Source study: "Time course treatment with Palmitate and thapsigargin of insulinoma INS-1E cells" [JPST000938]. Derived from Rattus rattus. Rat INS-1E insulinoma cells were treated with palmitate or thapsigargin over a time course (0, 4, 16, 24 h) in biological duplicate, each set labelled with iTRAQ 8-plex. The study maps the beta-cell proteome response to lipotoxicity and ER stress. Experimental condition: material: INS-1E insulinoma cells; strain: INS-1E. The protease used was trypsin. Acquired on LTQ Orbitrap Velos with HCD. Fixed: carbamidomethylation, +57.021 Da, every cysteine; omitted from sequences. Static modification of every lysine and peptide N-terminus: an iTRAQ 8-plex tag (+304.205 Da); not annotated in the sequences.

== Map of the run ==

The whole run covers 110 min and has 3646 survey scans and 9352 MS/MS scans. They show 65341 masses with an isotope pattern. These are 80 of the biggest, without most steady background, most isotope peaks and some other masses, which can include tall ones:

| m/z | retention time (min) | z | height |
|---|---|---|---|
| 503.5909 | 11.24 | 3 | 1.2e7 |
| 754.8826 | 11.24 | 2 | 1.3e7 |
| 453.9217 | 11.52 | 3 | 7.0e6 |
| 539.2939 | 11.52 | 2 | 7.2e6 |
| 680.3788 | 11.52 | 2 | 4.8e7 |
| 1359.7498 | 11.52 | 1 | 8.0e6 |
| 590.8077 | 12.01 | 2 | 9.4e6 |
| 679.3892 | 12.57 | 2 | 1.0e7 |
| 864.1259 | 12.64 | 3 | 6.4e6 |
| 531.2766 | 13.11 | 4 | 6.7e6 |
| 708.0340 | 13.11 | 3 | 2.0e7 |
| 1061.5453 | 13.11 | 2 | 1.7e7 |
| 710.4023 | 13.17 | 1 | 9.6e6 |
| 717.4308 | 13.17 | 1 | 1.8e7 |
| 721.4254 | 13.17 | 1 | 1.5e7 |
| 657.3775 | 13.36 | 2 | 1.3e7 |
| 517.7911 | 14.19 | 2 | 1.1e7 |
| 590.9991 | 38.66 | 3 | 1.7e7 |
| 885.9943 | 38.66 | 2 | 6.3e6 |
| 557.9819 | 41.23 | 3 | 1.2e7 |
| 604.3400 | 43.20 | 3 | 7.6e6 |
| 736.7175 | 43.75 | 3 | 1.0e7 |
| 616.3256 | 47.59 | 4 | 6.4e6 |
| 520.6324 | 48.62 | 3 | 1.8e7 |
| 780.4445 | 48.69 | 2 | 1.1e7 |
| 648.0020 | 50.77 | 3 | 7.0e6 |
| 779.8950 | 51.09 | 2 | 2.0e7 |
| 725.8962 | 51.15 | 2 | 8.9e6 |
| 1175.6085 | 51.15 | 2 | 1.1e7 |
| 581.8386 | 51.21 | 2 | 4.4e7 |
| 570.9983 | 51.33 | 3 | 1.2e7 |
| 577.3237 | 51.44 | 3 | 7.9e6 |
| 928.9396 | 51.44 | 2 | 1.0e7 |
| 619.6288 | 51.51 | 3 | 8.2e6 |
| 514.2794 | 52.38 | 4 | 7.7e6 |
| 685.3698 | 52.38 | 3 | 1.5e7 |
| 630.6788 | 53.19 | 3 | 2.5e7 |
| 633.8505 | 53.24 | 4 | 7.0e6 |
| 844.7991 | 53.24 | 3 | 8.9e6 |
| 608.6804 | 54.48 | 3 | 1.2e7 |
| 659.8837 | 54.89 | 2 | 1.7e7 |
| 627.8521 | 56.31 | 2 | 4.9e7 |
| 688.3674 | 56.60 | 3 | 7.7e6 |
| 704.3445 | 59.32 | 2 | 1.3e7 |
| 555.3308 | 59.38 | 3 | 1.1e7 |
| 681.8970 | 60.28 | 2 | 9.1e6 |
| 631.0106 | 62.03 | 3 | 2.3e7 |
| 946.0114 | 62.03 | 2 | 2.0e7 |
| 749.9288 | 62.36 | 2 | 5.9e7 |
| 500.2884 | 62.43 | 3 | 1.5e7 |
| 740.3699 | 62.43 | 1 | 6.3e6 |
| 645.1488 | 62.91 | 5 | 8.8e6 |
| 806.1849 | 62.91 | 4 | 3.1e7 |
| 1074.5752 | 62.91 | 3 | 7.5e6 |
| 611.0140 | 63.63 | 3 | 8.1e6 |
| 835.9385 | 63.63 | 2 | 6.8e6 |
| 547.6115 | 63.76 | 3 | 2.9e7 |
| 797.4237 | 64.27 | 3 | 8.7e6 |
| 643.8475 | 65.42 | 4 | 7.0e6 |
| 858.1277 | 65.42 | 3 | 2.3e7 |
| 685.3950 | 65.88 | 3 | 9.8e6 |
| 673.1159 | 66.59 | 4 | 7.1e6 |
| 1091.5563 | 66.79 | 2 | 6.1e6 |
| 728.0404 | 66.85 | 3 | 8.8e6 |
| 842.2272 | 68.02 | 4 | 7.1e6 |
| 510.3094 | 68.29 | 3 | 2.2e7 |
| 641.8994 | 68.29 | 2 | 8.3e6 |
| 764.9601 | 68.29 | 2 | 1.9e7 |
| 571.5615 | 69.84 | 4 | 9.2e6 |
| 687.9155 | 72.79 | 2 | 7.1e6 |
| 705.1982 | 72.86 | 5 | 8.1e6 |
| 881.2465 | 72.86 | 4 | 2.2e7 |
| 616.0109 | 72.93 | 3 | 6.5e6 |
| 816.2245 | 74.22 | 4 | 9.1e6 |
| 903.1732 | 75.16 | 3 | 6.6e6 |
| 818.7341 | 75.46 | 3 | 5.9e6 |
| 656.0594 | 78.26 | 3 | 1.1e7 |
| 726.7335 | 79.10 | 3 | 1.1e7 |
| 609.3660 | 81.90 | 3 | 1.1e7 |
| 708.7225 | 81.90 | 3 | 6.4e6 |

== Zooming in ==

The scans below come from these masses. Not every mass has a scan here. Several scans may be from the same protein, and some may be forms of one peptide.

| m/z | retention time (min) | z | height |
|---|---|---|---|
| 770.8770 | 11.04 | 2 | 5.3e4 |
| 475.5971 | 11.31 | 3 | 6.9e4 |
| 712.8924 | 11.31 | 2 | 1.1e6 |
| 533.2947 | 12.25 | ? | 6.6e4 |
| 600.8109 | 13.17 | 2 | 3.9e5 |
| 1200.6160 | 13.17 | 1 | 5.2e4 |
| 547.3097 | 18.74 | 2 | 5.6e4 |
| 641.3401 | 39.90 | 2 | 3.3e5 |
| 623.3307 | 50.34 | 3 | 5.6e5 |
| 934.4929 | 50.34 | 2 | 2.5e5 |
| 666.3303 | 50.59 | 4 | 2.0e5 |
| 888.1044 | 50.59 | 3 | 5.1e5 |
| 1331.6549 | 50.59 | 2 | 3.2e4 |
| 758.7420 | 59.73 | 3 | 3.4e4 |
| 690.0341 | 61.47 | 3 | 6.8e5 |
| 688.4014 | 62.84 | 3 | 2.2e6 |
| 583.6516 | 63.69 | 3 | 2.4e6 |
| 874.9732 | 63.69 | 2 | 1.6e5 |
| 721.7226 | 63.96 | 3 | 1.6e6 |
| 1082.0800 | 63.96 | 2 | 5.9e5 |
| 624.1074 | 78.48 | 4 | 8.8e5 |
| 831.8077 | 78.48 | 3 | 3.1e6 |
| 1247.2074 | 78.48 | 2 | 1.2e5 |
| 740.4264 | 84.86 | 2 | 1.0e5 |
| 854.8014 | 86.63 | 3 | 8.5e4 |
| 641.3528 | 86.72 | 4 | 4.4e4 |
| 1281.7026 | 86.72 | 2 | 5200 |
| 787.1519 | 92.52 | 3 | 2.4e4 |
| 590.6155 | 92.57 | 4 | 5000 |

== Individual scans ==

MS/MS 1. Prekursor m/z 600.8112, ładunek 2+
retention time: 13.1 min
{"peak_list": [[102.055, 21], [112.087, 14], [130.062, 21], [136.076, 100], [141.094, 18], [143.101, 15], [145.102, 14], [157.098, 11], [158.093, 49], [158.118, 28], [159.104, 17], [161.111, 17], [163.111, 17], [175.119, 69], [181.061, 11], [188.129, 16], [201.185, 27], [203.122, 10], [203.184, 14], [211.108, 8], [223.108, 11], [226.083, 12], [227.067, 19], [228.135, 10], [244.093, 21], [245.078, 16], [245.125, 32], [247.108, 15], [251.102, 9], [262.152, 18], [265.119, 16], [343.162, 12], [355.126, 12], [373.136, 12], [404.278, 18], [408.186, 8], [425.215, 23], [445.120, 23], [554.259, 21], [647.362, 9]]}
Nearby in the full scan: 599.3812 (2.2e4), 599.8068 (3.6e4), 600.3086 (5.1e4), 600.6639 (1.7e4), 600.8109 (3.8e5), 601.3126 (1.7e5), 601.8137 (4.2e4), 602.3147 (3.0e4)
Assignments:
mz,ion
175.119,y1
262.152,y2
425.215,y3
554.259,y4
404.278,b1
647.362,b3
158.093,y1-NH3
245.125,y2-NH3
408.186,y3-NH3
223.108,int YS-CO
227.067,int DE-H2O
244.093,int QD
245.078,int DE
251.102,int YS
355.126,int QDE-H2O
373.136,int QDE
102.055,immonium E
112.087,immonium R-NH3
136.076,immonium Y
Candidates: {"VQDEYSR": "very high"}
Source protein: Synaptic vesicle glycoprotein 2A (Sv2a, Q02563, Rattus norvegicus)

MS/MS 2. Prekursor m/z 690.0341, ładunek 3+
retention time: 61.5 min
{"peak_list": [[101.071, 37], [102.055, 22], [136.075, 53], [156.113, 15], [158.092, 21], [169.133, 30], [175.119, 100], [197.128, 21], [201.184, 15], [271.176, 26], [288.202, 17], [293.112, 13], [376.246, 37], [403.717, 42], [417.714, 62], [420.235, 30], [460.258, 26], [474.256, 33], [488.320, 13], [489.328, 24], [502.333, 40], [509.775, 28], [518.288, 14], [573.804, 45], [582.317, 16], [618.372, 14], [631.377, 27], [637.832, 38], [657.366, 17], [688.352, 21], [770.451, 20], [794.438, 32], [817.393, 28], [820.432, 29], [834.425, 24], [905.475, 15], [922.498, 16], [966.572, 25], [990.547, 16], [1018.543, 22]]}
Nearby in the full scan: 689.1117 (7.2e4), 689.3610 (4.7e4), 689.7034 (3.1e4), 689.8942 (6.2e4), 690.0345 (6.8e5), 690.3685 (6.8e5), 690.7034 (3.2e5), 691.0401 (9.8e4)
Assignments:
mz,ion
175.119,y1
288.202,y2
502.333,y4
631.377,y5
794.438,y6
922.498,y7
420.235,b1
834.425,b4
417.714,b4^2
474.256,b5^2
1018.543,b6
509.775,b6^2
573.804,b7^2
637.832,b8^2
158.092,y1-NH3
271.176,y2-NH3
905.475,y7-NH3
688.352,b3-NH3
817.393,b4-NH3
990.547,a6
293.112,int YE
101.071,immonium Q
102.055,immonium E
136.075,immonium Y
Candidates: {"DREELAQQYETILR": "very high"}
Source protein: Synaptic vesicle glycoprotein 2A (Sv2a, Q02563, Rattus norvegicus)

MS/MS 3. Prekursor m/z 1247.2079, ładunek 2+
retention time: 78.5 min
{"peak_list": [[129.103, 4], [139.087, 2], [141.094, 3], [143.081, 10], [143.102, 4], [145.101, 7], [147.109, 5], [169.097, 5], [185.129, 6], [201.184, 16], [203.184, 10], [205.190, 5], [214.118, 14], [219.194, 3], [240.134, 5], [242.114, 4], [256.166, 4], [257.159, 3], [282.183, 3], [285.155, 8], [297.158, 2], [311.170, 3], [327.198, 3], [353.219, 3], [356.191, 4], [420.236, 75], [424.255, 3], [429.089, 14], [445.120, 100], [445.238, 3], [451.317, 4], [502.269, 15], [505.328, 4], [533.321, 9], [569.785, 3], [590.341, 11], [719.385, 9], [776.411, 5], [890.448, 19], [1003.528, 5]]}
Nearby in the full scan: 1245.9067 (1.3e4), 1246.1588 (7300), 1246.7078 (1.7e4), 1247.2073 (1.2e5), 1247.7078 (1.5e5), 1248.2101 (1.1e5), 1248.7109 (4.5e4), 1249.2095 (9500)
Assignments:
mz,ion
451.317,y1
420.236,b1
533.321,b2
590.341,b3
719.385,b4
776.411,b5
890.448,b6
1003.528,b7
505.328,a2
214.118,int AAA
256.166,int AAL
285.155,int GNL
327.198,int AAAL
Candidates: {"DIGEGNLSTAAAAALAAAAVK": "high"}
Source protein: SWI/SNF related, matrix associated, actin dependent regulator of chromatin, subfamily c, member 2 (Smarcc2, D4A510, Rattus norvegicus)

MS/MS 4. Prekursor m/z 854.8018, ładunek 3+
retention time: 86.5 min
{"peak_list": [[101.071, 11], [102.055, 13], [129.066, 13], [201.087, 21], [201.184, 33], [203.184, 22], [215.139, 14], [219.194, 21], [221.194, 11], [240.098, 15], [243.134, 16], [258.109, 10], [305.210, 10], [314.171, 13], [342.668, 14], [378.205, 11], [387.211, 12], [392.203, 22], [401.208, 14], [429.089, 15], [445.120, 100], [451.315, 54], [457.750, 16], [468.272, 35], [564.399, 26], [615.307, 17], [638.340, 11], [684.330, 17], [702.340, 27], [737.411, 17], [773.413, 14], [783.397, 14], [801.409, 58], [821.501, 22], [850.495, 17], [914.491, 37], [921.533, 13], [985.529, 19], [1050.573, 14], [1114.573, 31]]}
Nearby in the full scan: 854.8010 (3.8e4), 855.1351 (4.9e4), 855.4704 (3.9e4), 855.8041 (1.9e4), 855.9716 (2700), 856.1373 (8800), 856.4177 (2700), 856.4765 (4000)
Assignments:
mz,ion
451.315,y1
564.399,y2
821.501,y5
468.272,b1
615.307,b2
702.340,b3
801.409,b4
914.491,b5
985.529,b6
1114.573,b7
638.340,b3-CH4SO
684.330,b3-H2O
737.411,b4-CH4SO
783.397,b4-H2O
850.495,b5-CH4SO
921.533,b6-CH4SO
1050.573,b7-CH4SO
773.413,a4
129.066,int GA
201.087,int AE
215.139,int EL-CO
240.098,int EQ-H2O
243.134,int EL
258.109,int EQ
314.171,int IAE
101.071,immonium Q
102.055,immonium E
305.210,tag ion
Candidates: {"YM(+15.99)SVIAELEQSGLGAELK": "very high"}
Source protein: ATP synthase mitochondrial F1 complex assembly factor 1 (Predicted), isoform CRA_a (Atpaf1, A6JZ48, Rattus norvegicus)

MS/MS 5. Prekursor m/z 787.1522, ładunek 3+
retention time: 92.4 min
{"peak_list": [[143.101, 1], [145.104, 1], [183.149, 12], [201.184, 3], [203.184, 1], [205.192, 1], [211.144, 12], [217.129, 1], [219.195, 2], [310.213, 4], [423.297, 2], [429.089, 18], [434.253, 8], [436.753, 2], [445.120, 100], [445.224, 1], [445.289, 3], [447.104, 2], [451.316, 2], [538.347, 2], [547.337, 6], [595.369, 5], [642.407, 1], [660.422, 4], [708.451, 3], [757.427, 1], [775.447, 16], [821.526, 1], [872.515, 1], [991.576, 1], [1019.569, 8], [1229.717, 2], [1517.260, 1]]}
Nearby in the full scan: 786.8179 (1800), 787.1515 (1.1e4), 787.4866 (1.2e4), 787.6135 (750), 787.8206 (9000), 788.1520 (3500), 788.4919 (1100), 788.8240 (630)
Assignments:
mz,ion
451.316,y1
538.347,y2
595.369,y3
708.451,y4
434.253,b1
547.337,b2
660.422,b3
775.447,b4
1019.569,b6
642.407,b3-H2O
991.576,a6
310.213,int PLV
423.297,int IPLV
Candidates: {"ELIDPFPIPLVIIGSK": "very high"}
Source protein: Cytoplasmic dynein 2 light intermediate chain 1 (Dync2li1, Q6AY43, Rattus norvegicus)

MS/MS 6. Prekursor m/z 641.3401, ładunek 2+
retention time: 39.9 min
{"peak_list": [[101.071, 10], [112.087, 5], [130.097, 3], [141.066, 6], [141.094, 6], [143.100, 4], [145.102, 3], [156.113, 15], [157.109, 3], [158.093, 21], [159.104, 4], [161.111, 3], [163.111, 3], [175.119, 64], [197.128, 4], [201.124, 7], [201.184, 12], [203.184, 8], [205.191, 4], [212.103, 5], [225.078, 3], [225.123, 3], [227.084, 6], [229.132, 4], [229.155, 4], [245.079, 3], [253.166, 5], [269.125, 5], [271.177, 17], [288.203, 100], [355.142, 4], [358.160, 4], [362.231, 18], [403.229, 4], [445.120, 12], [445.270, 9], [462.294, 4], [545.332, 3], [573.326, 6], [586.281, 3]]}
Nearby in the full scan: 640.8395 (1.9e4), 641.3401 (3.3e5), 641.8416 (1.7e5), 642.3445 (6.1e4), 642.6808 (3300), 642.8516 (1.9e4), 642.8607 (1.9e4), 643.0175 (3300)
Assignments:
mz,ion
175.119,y1
288.203,y2
403.229,y3
362.231,b1
157.109,y1-H2O
158.093,y1-NH3
271.177,y2-NH3
445.270,b2-CH4SO
573.326,b3-CH4SO
245.079,int ED
358.160,int LED
101.071,immonium Q
112.087,immonium R-NH3
Candidates: {"GM(+15.99)QLEDLR": "very high"}
Source protein: NF-kappa-B essential modulator (Ikbkg, Q6TMG5, Rattus norvegicus)

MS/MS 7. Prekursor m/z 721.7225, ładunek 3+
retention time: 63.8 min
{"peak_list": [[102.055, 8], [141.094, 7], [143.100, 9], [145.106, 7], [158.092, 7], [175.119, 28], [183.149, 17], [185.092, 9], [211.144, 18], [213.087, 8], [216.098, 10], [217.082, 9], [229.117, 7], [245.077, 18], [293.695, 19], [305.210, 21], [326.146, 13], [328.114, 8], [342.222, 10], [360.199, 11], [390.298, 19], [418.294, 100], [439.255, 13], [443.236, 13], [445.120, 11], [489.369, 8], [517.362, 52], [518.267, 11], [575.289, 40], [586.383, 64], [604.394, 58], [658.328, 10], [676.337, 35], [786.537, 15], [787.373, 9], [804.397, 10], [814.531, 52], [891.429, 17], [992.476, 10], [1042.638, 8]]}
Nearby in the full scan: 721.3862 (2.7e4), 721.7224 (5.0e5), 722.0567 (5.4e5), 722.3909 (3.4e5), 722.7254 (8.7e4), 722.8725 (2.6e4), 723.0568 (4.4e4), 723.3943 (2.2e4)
Assignments:
mz,ion
175.119,y1
360.199,y3
518.267,y5
575.289,y6
676.337,y7
804.397,y8
891.429,y9
992.476,y10
418.294,b1
517.362,b2
604.394,b3
814.531,b5
1042.638,b7
158.092,y1-NH3
443.236,y4-H2O
658.328,y7-H2O
787.373,y8-NH3
586.383,b3-H2O
390.298,a1
489.369,a2
786.537,a5
183.149,int PL-CO
185.092,int SP
211.144,int PL
216.098,int SQ
217.082,int DE-CO
229.117,int ID
245.077,int DE
439.255,int PLID
102.055,immonium E
305.210,tag ion
Candidates: {"IVSPLIDETSQTGGTGQR": "very high"}
Source protein: Dual specificity calcium/calmodulin-dependent 3',5'-cyclic nucleotide phosphodiesterase 1C (Pde1c, Q63421, Rattus norvegicus)

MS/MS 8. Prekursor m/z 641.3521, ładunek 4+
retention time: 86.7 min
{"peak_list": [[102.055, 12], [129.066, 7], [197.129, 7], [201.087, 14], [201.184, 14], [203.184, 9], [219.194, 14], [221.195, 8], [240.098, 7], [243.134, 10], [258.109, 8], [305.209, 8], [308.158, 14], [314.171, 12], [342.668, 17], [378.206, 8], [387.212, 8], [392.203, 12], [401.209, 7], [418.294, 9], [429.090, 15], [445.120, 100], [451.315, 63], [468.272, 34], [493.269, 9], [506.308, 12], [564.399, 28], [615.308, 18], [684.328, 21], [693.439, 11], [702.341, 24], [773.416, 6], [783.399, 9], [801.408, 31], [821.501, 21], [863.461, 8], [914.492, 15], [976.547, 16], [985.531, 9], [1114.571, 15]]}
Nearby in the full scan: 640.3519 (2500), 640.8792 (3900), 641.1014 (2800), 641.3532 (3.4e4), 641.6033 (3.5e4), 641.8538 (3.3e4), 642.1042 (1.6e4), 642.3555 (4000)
The same neutral mass as scan 4, at another charge and at about the same time. Shared peaks include scan 4's b3, b4, b5, b6, b7, y1, y2 and y5.
Assignments:
mz,ion
451.315,y1
564.399,y2
693.439,y3
821.501,y5
468.272,b1
615.308,b2
702.341,b3
801.408,b4
914.492,b5
985.531,b6
1114.571,b7
684.328,b3-H2O
783.399,b4-H2O
773.416,a4
129.066,int GA
201.087,int AE
240.098,int EQ-H2O
243.134,int EL
258.109,int EQ
314.171,int IAE
102.055,immonium E
305.209,tag ion
Candidates: {"YM(+15.99)SVIAELEQSGLGAELK": "very high"}
Source protein: ATP synthase mitochondrial F1 complex assembly factor 1 (Predicted), isoform CRA_a (Atpaf1, A6JZ48, Rattus norvegicus)

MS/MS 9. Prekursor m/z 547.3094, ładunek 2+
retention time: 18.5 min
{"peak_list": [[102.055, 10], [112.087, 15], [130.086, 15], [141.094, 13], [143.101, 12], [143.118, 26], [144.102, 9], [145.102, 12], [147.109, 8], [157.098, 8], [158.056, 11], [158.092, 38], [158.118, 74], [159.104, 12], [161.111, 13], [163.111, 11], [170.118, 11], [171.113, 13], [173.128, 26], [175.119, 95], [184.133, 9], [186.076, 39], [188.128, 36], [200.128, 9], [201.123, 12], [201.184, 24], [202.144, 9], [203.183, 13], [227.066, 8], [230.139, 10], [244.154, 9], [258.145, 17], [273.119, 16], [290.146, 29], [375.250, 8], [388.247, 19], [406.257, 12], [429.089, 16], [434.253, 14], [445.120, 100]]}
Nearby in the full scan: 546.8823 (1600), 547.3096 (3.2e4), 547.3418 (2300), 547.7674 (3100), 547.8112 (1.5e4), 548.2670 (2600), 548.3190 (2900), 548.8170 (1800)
Assignments:
mz,ion
175.119,y1
290.146,y2
406.257,b1
158.092,y1-NH3
273.119,y2-NH3
102.055,immonium E
112.087,immonium R-NH3
Candidates: {"TVGLEDR": "very high"}
Source protein: Telomerase-binding protein EST1A (Smg6, A6HGP2, Rattus norvegicus)

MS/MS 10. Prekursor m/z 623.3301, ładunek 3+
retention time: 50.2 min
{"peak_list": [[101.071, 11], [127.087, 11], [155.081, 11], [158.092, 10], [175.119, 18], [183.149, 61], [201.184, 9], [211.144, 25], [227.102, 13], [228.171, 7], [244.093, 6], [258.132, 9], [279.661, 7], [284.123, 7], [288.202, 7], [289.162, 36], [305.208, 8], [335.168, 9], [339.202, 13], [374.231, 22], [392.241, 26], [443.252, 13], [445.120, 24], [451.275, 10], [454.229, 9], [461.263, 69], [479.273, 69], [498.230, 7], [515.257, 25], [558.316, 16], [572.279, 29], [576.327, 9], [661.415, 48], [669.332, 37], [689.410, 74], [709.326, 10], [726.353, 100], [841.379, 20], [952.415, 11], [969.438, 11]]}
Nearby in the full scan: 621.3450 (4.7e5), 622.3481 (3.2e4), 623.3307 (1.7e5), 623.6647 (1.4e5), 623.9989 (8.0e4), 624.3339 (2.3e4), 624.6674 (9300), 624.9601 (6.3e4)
Assignments:
mz,ion
175.119,y1
289.162,y3
515.257,y5
258.132,y5^2
572.279,y6
669.332,y7
335.168,y7^2
726.353,y8
841.379,y9
969.438,y10
392.241,b1
479.273,b2
576.327,b3
689.410,b4
158.092,y1-NH3
498.230,y5-NH3
709.326,y8-NH3
952.415,y10-NH3
461.263,b2-H2O
558.316,b3-H2O
661.415,a4
127.087,int GP-CO
155.081,int GP
183.149,int PL-CO
211.144,int PL
227.102,int PE
244.093,int QD
284.123,int GPE
339.202,int PLQ
454.229,int PLQD
101.071,immonium Q
305.208,tag ion
Candidates: {"SSPLPLQDGPGPEGGR": "very high"}
Source protein: Coronin-7 (Coro7, O35828, Rattus norvegicus)

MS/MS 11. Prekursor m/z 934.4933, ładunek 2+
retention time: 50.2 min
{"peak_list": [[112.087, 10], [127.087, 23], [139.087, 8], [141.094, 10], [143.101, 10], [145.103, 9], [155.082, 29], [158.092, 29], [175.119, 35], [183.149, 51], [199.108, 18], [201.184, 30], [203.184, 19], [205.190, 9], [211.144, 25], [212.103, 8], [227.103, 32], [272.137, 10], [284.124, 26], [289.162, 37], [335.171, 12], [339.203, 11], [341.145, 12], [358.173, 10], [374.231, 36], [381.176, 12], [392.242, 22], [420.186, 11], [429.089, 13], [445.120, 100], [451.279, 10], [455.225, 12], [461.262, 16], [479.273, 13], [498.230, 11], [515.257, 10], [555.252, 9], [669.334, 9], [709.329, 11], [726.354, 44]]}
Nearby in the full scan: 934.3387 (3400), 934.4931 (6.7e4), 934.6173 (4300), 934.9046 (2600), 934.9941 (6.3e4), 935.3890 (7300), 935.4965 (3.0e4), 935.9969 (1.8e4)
Same neutral mass as scan 10, at another charge and at about the same time. Recurring here: scan 10's b1, b2, y1, y3, y5, y7 and y8.
Assignments:
mz,ion
175.119,y1
289.162,y3
515.257,y5
669.334,y7
726.354,y8
392.242,b1
479.273,b2
158.092,y1-NH3
272.137,y3-NH3
498.230,y5-NH3
555.252,y6-NH3
709.329,y8-NH3
461.262,b2-H2O
451.279,a2
212.103,int GPG
284.124,int GPE
339.203,int PLQ
341.145,int GPEG
381.176,int PGPE
112.087,immonium R-NH3
Candidates: {"SSPLPLQDGPGPEGGR": "high"}
Source protein: Coronin-7 (Coro7, O35828, Rattus norvegicus)

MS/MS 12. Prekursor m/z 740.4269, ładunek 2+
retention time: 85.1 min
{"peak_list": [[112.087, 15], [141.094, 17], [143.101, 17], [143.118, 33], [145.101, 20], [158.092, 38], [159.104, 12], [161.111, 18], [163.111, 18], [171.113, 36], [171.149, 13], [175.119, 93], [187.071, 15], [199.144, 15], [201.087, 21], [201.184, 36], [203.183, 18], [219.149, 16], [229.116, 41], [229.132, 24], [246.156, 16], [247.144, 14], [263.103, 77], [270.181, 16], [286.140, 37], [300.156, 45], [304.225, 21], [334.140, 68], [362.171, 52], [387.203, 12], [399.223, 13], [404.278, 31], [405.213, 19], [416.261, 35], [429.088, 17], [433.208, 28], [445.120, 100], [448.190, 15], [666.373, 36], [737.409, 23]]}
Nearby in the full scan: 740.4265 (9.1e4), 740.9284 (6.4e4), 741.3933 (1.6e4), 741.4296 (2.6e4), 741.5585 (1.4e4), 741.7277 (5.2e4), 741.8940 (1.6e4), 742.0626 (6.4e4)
Assignments:
mz,ion
175.119,y1
246.156,y2
416.261,y4
404.278,b1
666.373,b3
737.409,b4
158.092,y1-NH3
229.132,y2-NH3
270.181,int AVV
286.140,int DAV
300.156,int VEA
334.140,int FDA
399.223,int AVVE
433.208,int FDAV
112.087,immonium R-NH3
Candidates: {"VFDAVVEAVAR": "very high"}
Source protein: Beta-secretase 2 (Bace2, Q6IE75, Rattus norvegicus)

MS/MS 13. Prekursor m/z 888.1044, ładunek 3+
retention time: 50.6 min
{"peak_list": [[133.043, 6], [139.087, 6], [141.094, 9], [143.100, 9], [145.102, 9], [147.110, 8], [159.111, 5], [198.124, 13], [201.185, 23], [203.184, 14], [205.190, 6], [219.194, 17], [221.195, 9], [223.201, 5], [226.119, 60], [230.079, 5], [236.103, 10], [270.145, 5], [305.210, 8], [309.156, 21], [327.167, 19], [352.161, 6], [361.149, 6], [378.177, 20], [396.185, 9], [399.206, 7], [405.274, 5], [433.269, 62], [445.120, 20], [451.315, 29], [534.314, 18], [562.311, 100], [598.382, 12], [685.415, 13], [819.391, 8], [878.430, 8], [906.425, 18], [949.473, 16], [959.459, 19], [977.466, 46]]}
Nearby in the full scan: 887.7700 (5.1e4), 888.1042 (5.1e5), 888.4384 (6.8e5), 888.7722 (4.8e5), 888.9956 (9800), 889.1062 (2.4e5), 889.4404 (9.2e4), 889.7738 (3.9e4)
Assignments:
mz,ion
451.315,y1
598.382,y2
685.415,y3
433.269,b1
562.311,b2
819.391,b4
906.425,b5
977.466,b6
405.274,a1
534.314,a2
878.430,a5
949.473,a6
198.124,int PQ-CO
226.119,int PQ
230.079,int DN
309.156,int PQT-H2O
327.167,int PQT
133.043,immonium C(cam)
305.210,tag ion
Candidates: {"QEPCSAPQTSVVDNCSFK": "very high"}
Source protein: U5 small nuclear ribonucleoprotein TSSC4 (Tssc4, Q5XIB1, Rattus norvegicus)

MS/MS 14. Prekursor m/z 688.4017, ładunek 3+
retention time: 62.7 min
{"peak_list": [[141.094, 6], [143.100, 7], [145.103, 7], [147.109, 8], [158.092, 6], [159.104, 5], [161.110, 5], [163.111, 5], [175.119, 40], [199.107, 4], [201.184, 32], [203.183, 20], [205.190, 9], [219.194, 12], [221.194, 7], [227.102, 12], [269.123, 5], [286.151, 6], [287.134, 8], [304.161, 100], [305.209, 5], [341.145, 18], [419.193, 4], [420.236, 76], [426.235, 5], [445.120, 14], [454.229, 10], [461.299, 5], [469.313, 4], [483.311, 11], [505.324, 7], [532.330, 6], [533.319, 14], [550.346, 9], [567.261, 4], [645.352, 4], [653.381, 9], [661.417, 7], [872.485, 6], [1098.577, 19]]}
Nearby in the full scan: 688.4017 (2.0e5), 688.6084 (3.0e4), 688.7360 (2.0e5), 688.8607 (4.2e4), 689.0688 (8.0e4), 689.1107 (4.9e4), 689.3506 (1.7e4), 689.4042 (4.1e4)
Assignments:
mz,ion
175.119,y1
304.161,y2
419.193,y3
645.352,y5
872.485,y7
1098.577,y9
420.236,b1
533.319,b2
483.311,b3^2
653.381,b6^2
158.092,y1-NH3
286.151,y2-H2O
287.134,y2-NH3
505.324,a2
199.107,int PE-CO
227.102,int PE
341.145,int PEN
454.229,int PENL
305.209,tag ion
Candidates: {"DLKPENLLLDER": "low", "DIKPENLLLDER": "low"}
The I/L forms fit the peaks equally well.
Source protein: Serine/threonine-protein kinase BRSK2 (Brsk2, D3ZML2, Rattus norvegicus) (or a close relative)

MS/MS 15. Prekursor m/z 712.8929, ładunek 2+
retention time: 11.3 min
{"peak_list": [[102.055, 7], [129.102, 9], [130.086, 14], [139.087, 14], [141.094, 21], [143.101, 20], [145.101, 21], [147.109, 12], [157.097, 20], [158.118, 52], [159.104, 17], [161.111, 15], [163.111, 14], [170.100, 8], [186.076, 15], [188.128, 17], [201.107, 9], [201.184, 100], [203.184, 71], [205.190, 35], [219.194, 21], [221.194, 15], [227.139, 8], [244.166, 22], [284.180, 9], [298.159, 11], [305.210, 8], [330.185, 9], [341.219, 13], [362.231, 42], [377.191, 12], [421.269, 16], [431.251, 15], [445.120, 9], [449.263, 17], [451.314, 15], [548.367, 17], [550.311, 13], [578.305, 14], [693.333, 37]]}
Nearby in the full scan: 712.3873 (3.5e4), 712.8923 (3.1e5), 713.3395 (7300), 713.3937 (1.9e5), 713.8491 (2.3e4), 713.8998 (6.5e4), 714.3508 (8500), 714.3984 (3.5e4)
Assignments:
mz,ion
451.314,y1
548.367,y2
362.231,b1
449.263,b2
578.305,b3
693.333,b4
431.251,b2-H2O
421.269,a2
550.311,a3
102.055,immonium E
305.210,tag ion
Candidates: {"GSEDSPPK": "very high"}
Source protein: Phosphatidylserine synthase 1 (Ptdss1, Q5PQL5, Rattus norvegicus)

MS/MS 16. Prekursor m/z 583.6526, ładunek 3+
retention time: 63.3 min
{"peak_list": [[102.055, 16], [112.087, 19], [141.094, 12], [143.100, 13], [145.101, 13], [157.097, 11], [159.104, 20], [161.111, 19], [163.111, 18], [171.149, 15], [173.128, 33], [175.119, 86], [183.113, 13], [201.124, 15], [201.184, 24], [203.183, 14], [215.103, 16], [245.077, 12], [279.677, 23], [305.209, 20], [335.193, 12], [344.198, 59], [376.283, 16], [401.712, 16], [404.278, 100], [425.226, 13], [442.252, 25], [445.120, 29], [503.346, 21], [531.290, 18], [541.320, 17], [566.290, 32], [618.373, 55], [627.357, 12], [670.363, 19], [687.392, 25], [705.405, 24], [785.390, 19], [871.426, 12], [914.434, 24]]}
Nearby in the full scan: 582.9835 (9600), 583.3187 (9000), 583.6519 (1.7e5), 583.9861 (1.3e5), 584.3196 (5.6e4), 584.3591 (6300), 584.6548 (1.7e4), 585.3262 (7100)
Assignments:
mz,ion
175.119,y1
279.677,y4^2
687.392,y5
344.198,y5^2
401.712,y6^2
566.290,y9^2
404.278,b1
503.346,b2
618.373,b3
705.405,b4
442.252,y3-NH3
541.320,y4-NH3
670.363,y5-NH3
335.193,y5-H2O^2
785.390,y6-NH3
914.434,y7-NH3
376.283,a1
173.128,int SI-CO
183.113,int SI-H2O
201.124,int SI
215.103,int VD
245.077,int ED
102.055,immonium E
112.087,immonium R-NH3
305.209,tag ion
Candidates: {"VVDSIEDEVQRR": "very high"}
Source protein: Phenylalanine--tRNA ligase alpha subunit (Farsa, Q505J8, Rattus norvegicus)

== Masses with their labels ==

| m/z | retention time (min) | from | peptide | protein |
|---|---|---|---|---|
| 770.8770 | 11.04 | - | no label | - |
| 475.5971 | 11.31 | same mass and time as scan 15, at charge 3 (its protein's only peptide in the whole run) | GSEDSPPK | Ptdss1 (rests on one peptide) |
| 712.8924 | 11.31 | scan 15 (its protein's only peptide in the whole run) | GSEDSPPK | Ptdss1 (rests on one peptide) |
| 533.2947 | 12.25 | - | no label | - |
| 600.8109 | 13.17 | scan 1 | VQDEYSR | Sv2a |
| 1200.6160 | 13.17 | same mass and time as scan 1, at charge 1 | VQDEYSR | Sv2a |
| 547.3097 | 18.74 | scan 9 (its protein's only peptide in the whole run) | TVGLEDR | Smg6 (rests on one peptide) |
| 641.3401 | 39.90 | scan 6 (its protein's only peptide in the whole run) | GM(+15.99)QLEDLR | Ikbkg (rests on one peptide) |
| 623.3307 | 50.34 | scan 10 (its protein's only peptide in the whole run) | SSPLPLQDGPGPEGGR | Coro7 (rests on one peptide) |
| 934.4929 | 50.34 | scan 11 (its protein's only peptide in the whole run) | SSPLPLQDGPGPEGGR | Coro7 (rests on one peptide) |
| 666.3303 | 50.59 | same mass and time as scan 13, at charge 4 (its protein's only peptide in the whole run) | QEPCSAPQTSVVDNCSFK | Tssc4 (rests on one peptide) |
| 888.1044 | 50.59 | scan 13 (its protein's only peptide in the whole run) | QEPCSAPQTSVVDNCSFK | Tssc4 (rests on one peptide) |
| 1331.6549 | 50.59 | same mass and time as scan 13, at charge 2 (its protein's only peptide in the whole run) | QEPCSAPQTSVVDNCSFK | Tssc4 (rests on one peptide) |
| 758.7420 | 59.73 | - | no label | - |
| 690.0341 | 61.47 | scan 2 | DREELAQQYETILR | Sv2a |
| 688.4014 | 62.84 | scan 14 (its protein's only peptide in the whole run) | DLKPENLLLDER (I or L uncertain) | Brsk2 (or a close relative) (rests on one peptide) |
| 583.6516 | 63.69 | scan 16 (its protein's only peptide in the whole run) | VVDSIEDEVQRR | Farsa (rests on one peptide) |
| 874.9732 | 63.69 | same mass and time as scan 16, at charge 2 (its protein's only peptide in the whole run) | VVDSIEDEVQRR | Farsa (rests on one peptide) |
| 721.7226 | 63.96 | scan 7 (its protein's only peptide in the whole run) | IVSPLIDETSQTGGTGQR | Pde1c (rests on one peptide) |
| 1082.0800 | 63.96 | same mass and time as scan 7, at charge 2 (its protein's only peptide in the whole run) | IVSPLIDETSQTGGTGQR | Pde1c (rests on one peptide) |
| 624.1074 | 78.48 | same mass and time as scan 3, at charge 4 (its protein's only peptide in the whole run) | DIGEGNLSTAAAAALAAAAVK | Smarcc2 (rests on one peptide) |
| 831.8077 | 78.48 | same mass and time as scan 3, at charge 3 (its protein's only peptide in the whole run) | DIGEGNLSTAAAAALAAAAVK | Smarcc2 (rests on one peptide) |
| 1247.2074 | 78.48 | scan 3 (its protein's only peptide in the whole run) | DIGEGNLSTAAAAALAAAAVK | Smarcc2 (rests on one peptide) |
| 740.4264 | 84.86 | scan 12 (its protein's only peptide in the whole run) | VFDAVVEAVAR | Bace2 (rests on one peptide) |
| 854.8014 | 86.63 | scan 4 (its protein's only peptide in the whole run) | YM(+15.99)SVIAELEQSGLGAELK | Atpaf1 (rests on one peptide) |
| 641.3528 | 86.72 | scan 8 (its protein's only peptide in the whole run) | YM(+15.99)SVIAELEQSGLGAELK | Atpaf1 (rests on one peptide) |
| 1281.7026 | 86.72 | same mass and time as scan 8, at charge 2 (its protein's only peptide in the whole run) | YM(+15.99)SVIAELEQSGLGAELK | Atpaf1 (rests on one peptide) |
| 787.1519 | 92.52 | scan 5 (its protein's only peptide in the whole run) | ELIDPFPIPLVIIGSK | Dync2li1 (rests on one peptide) |
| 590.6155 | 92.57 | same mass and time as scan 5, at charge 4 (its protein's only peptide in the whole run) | ELIDPFPIPLVIIGSK | Dync2li1 (rests on one peptide) |

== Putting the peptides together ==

- Scans 1 and 2: 2 peptides of Synaptic vesicle glycoprotein 2A (Sv2a, Q02563, Rattus norvegicus). These scans cover residues 37-43 and 144-157 of its 742 residues.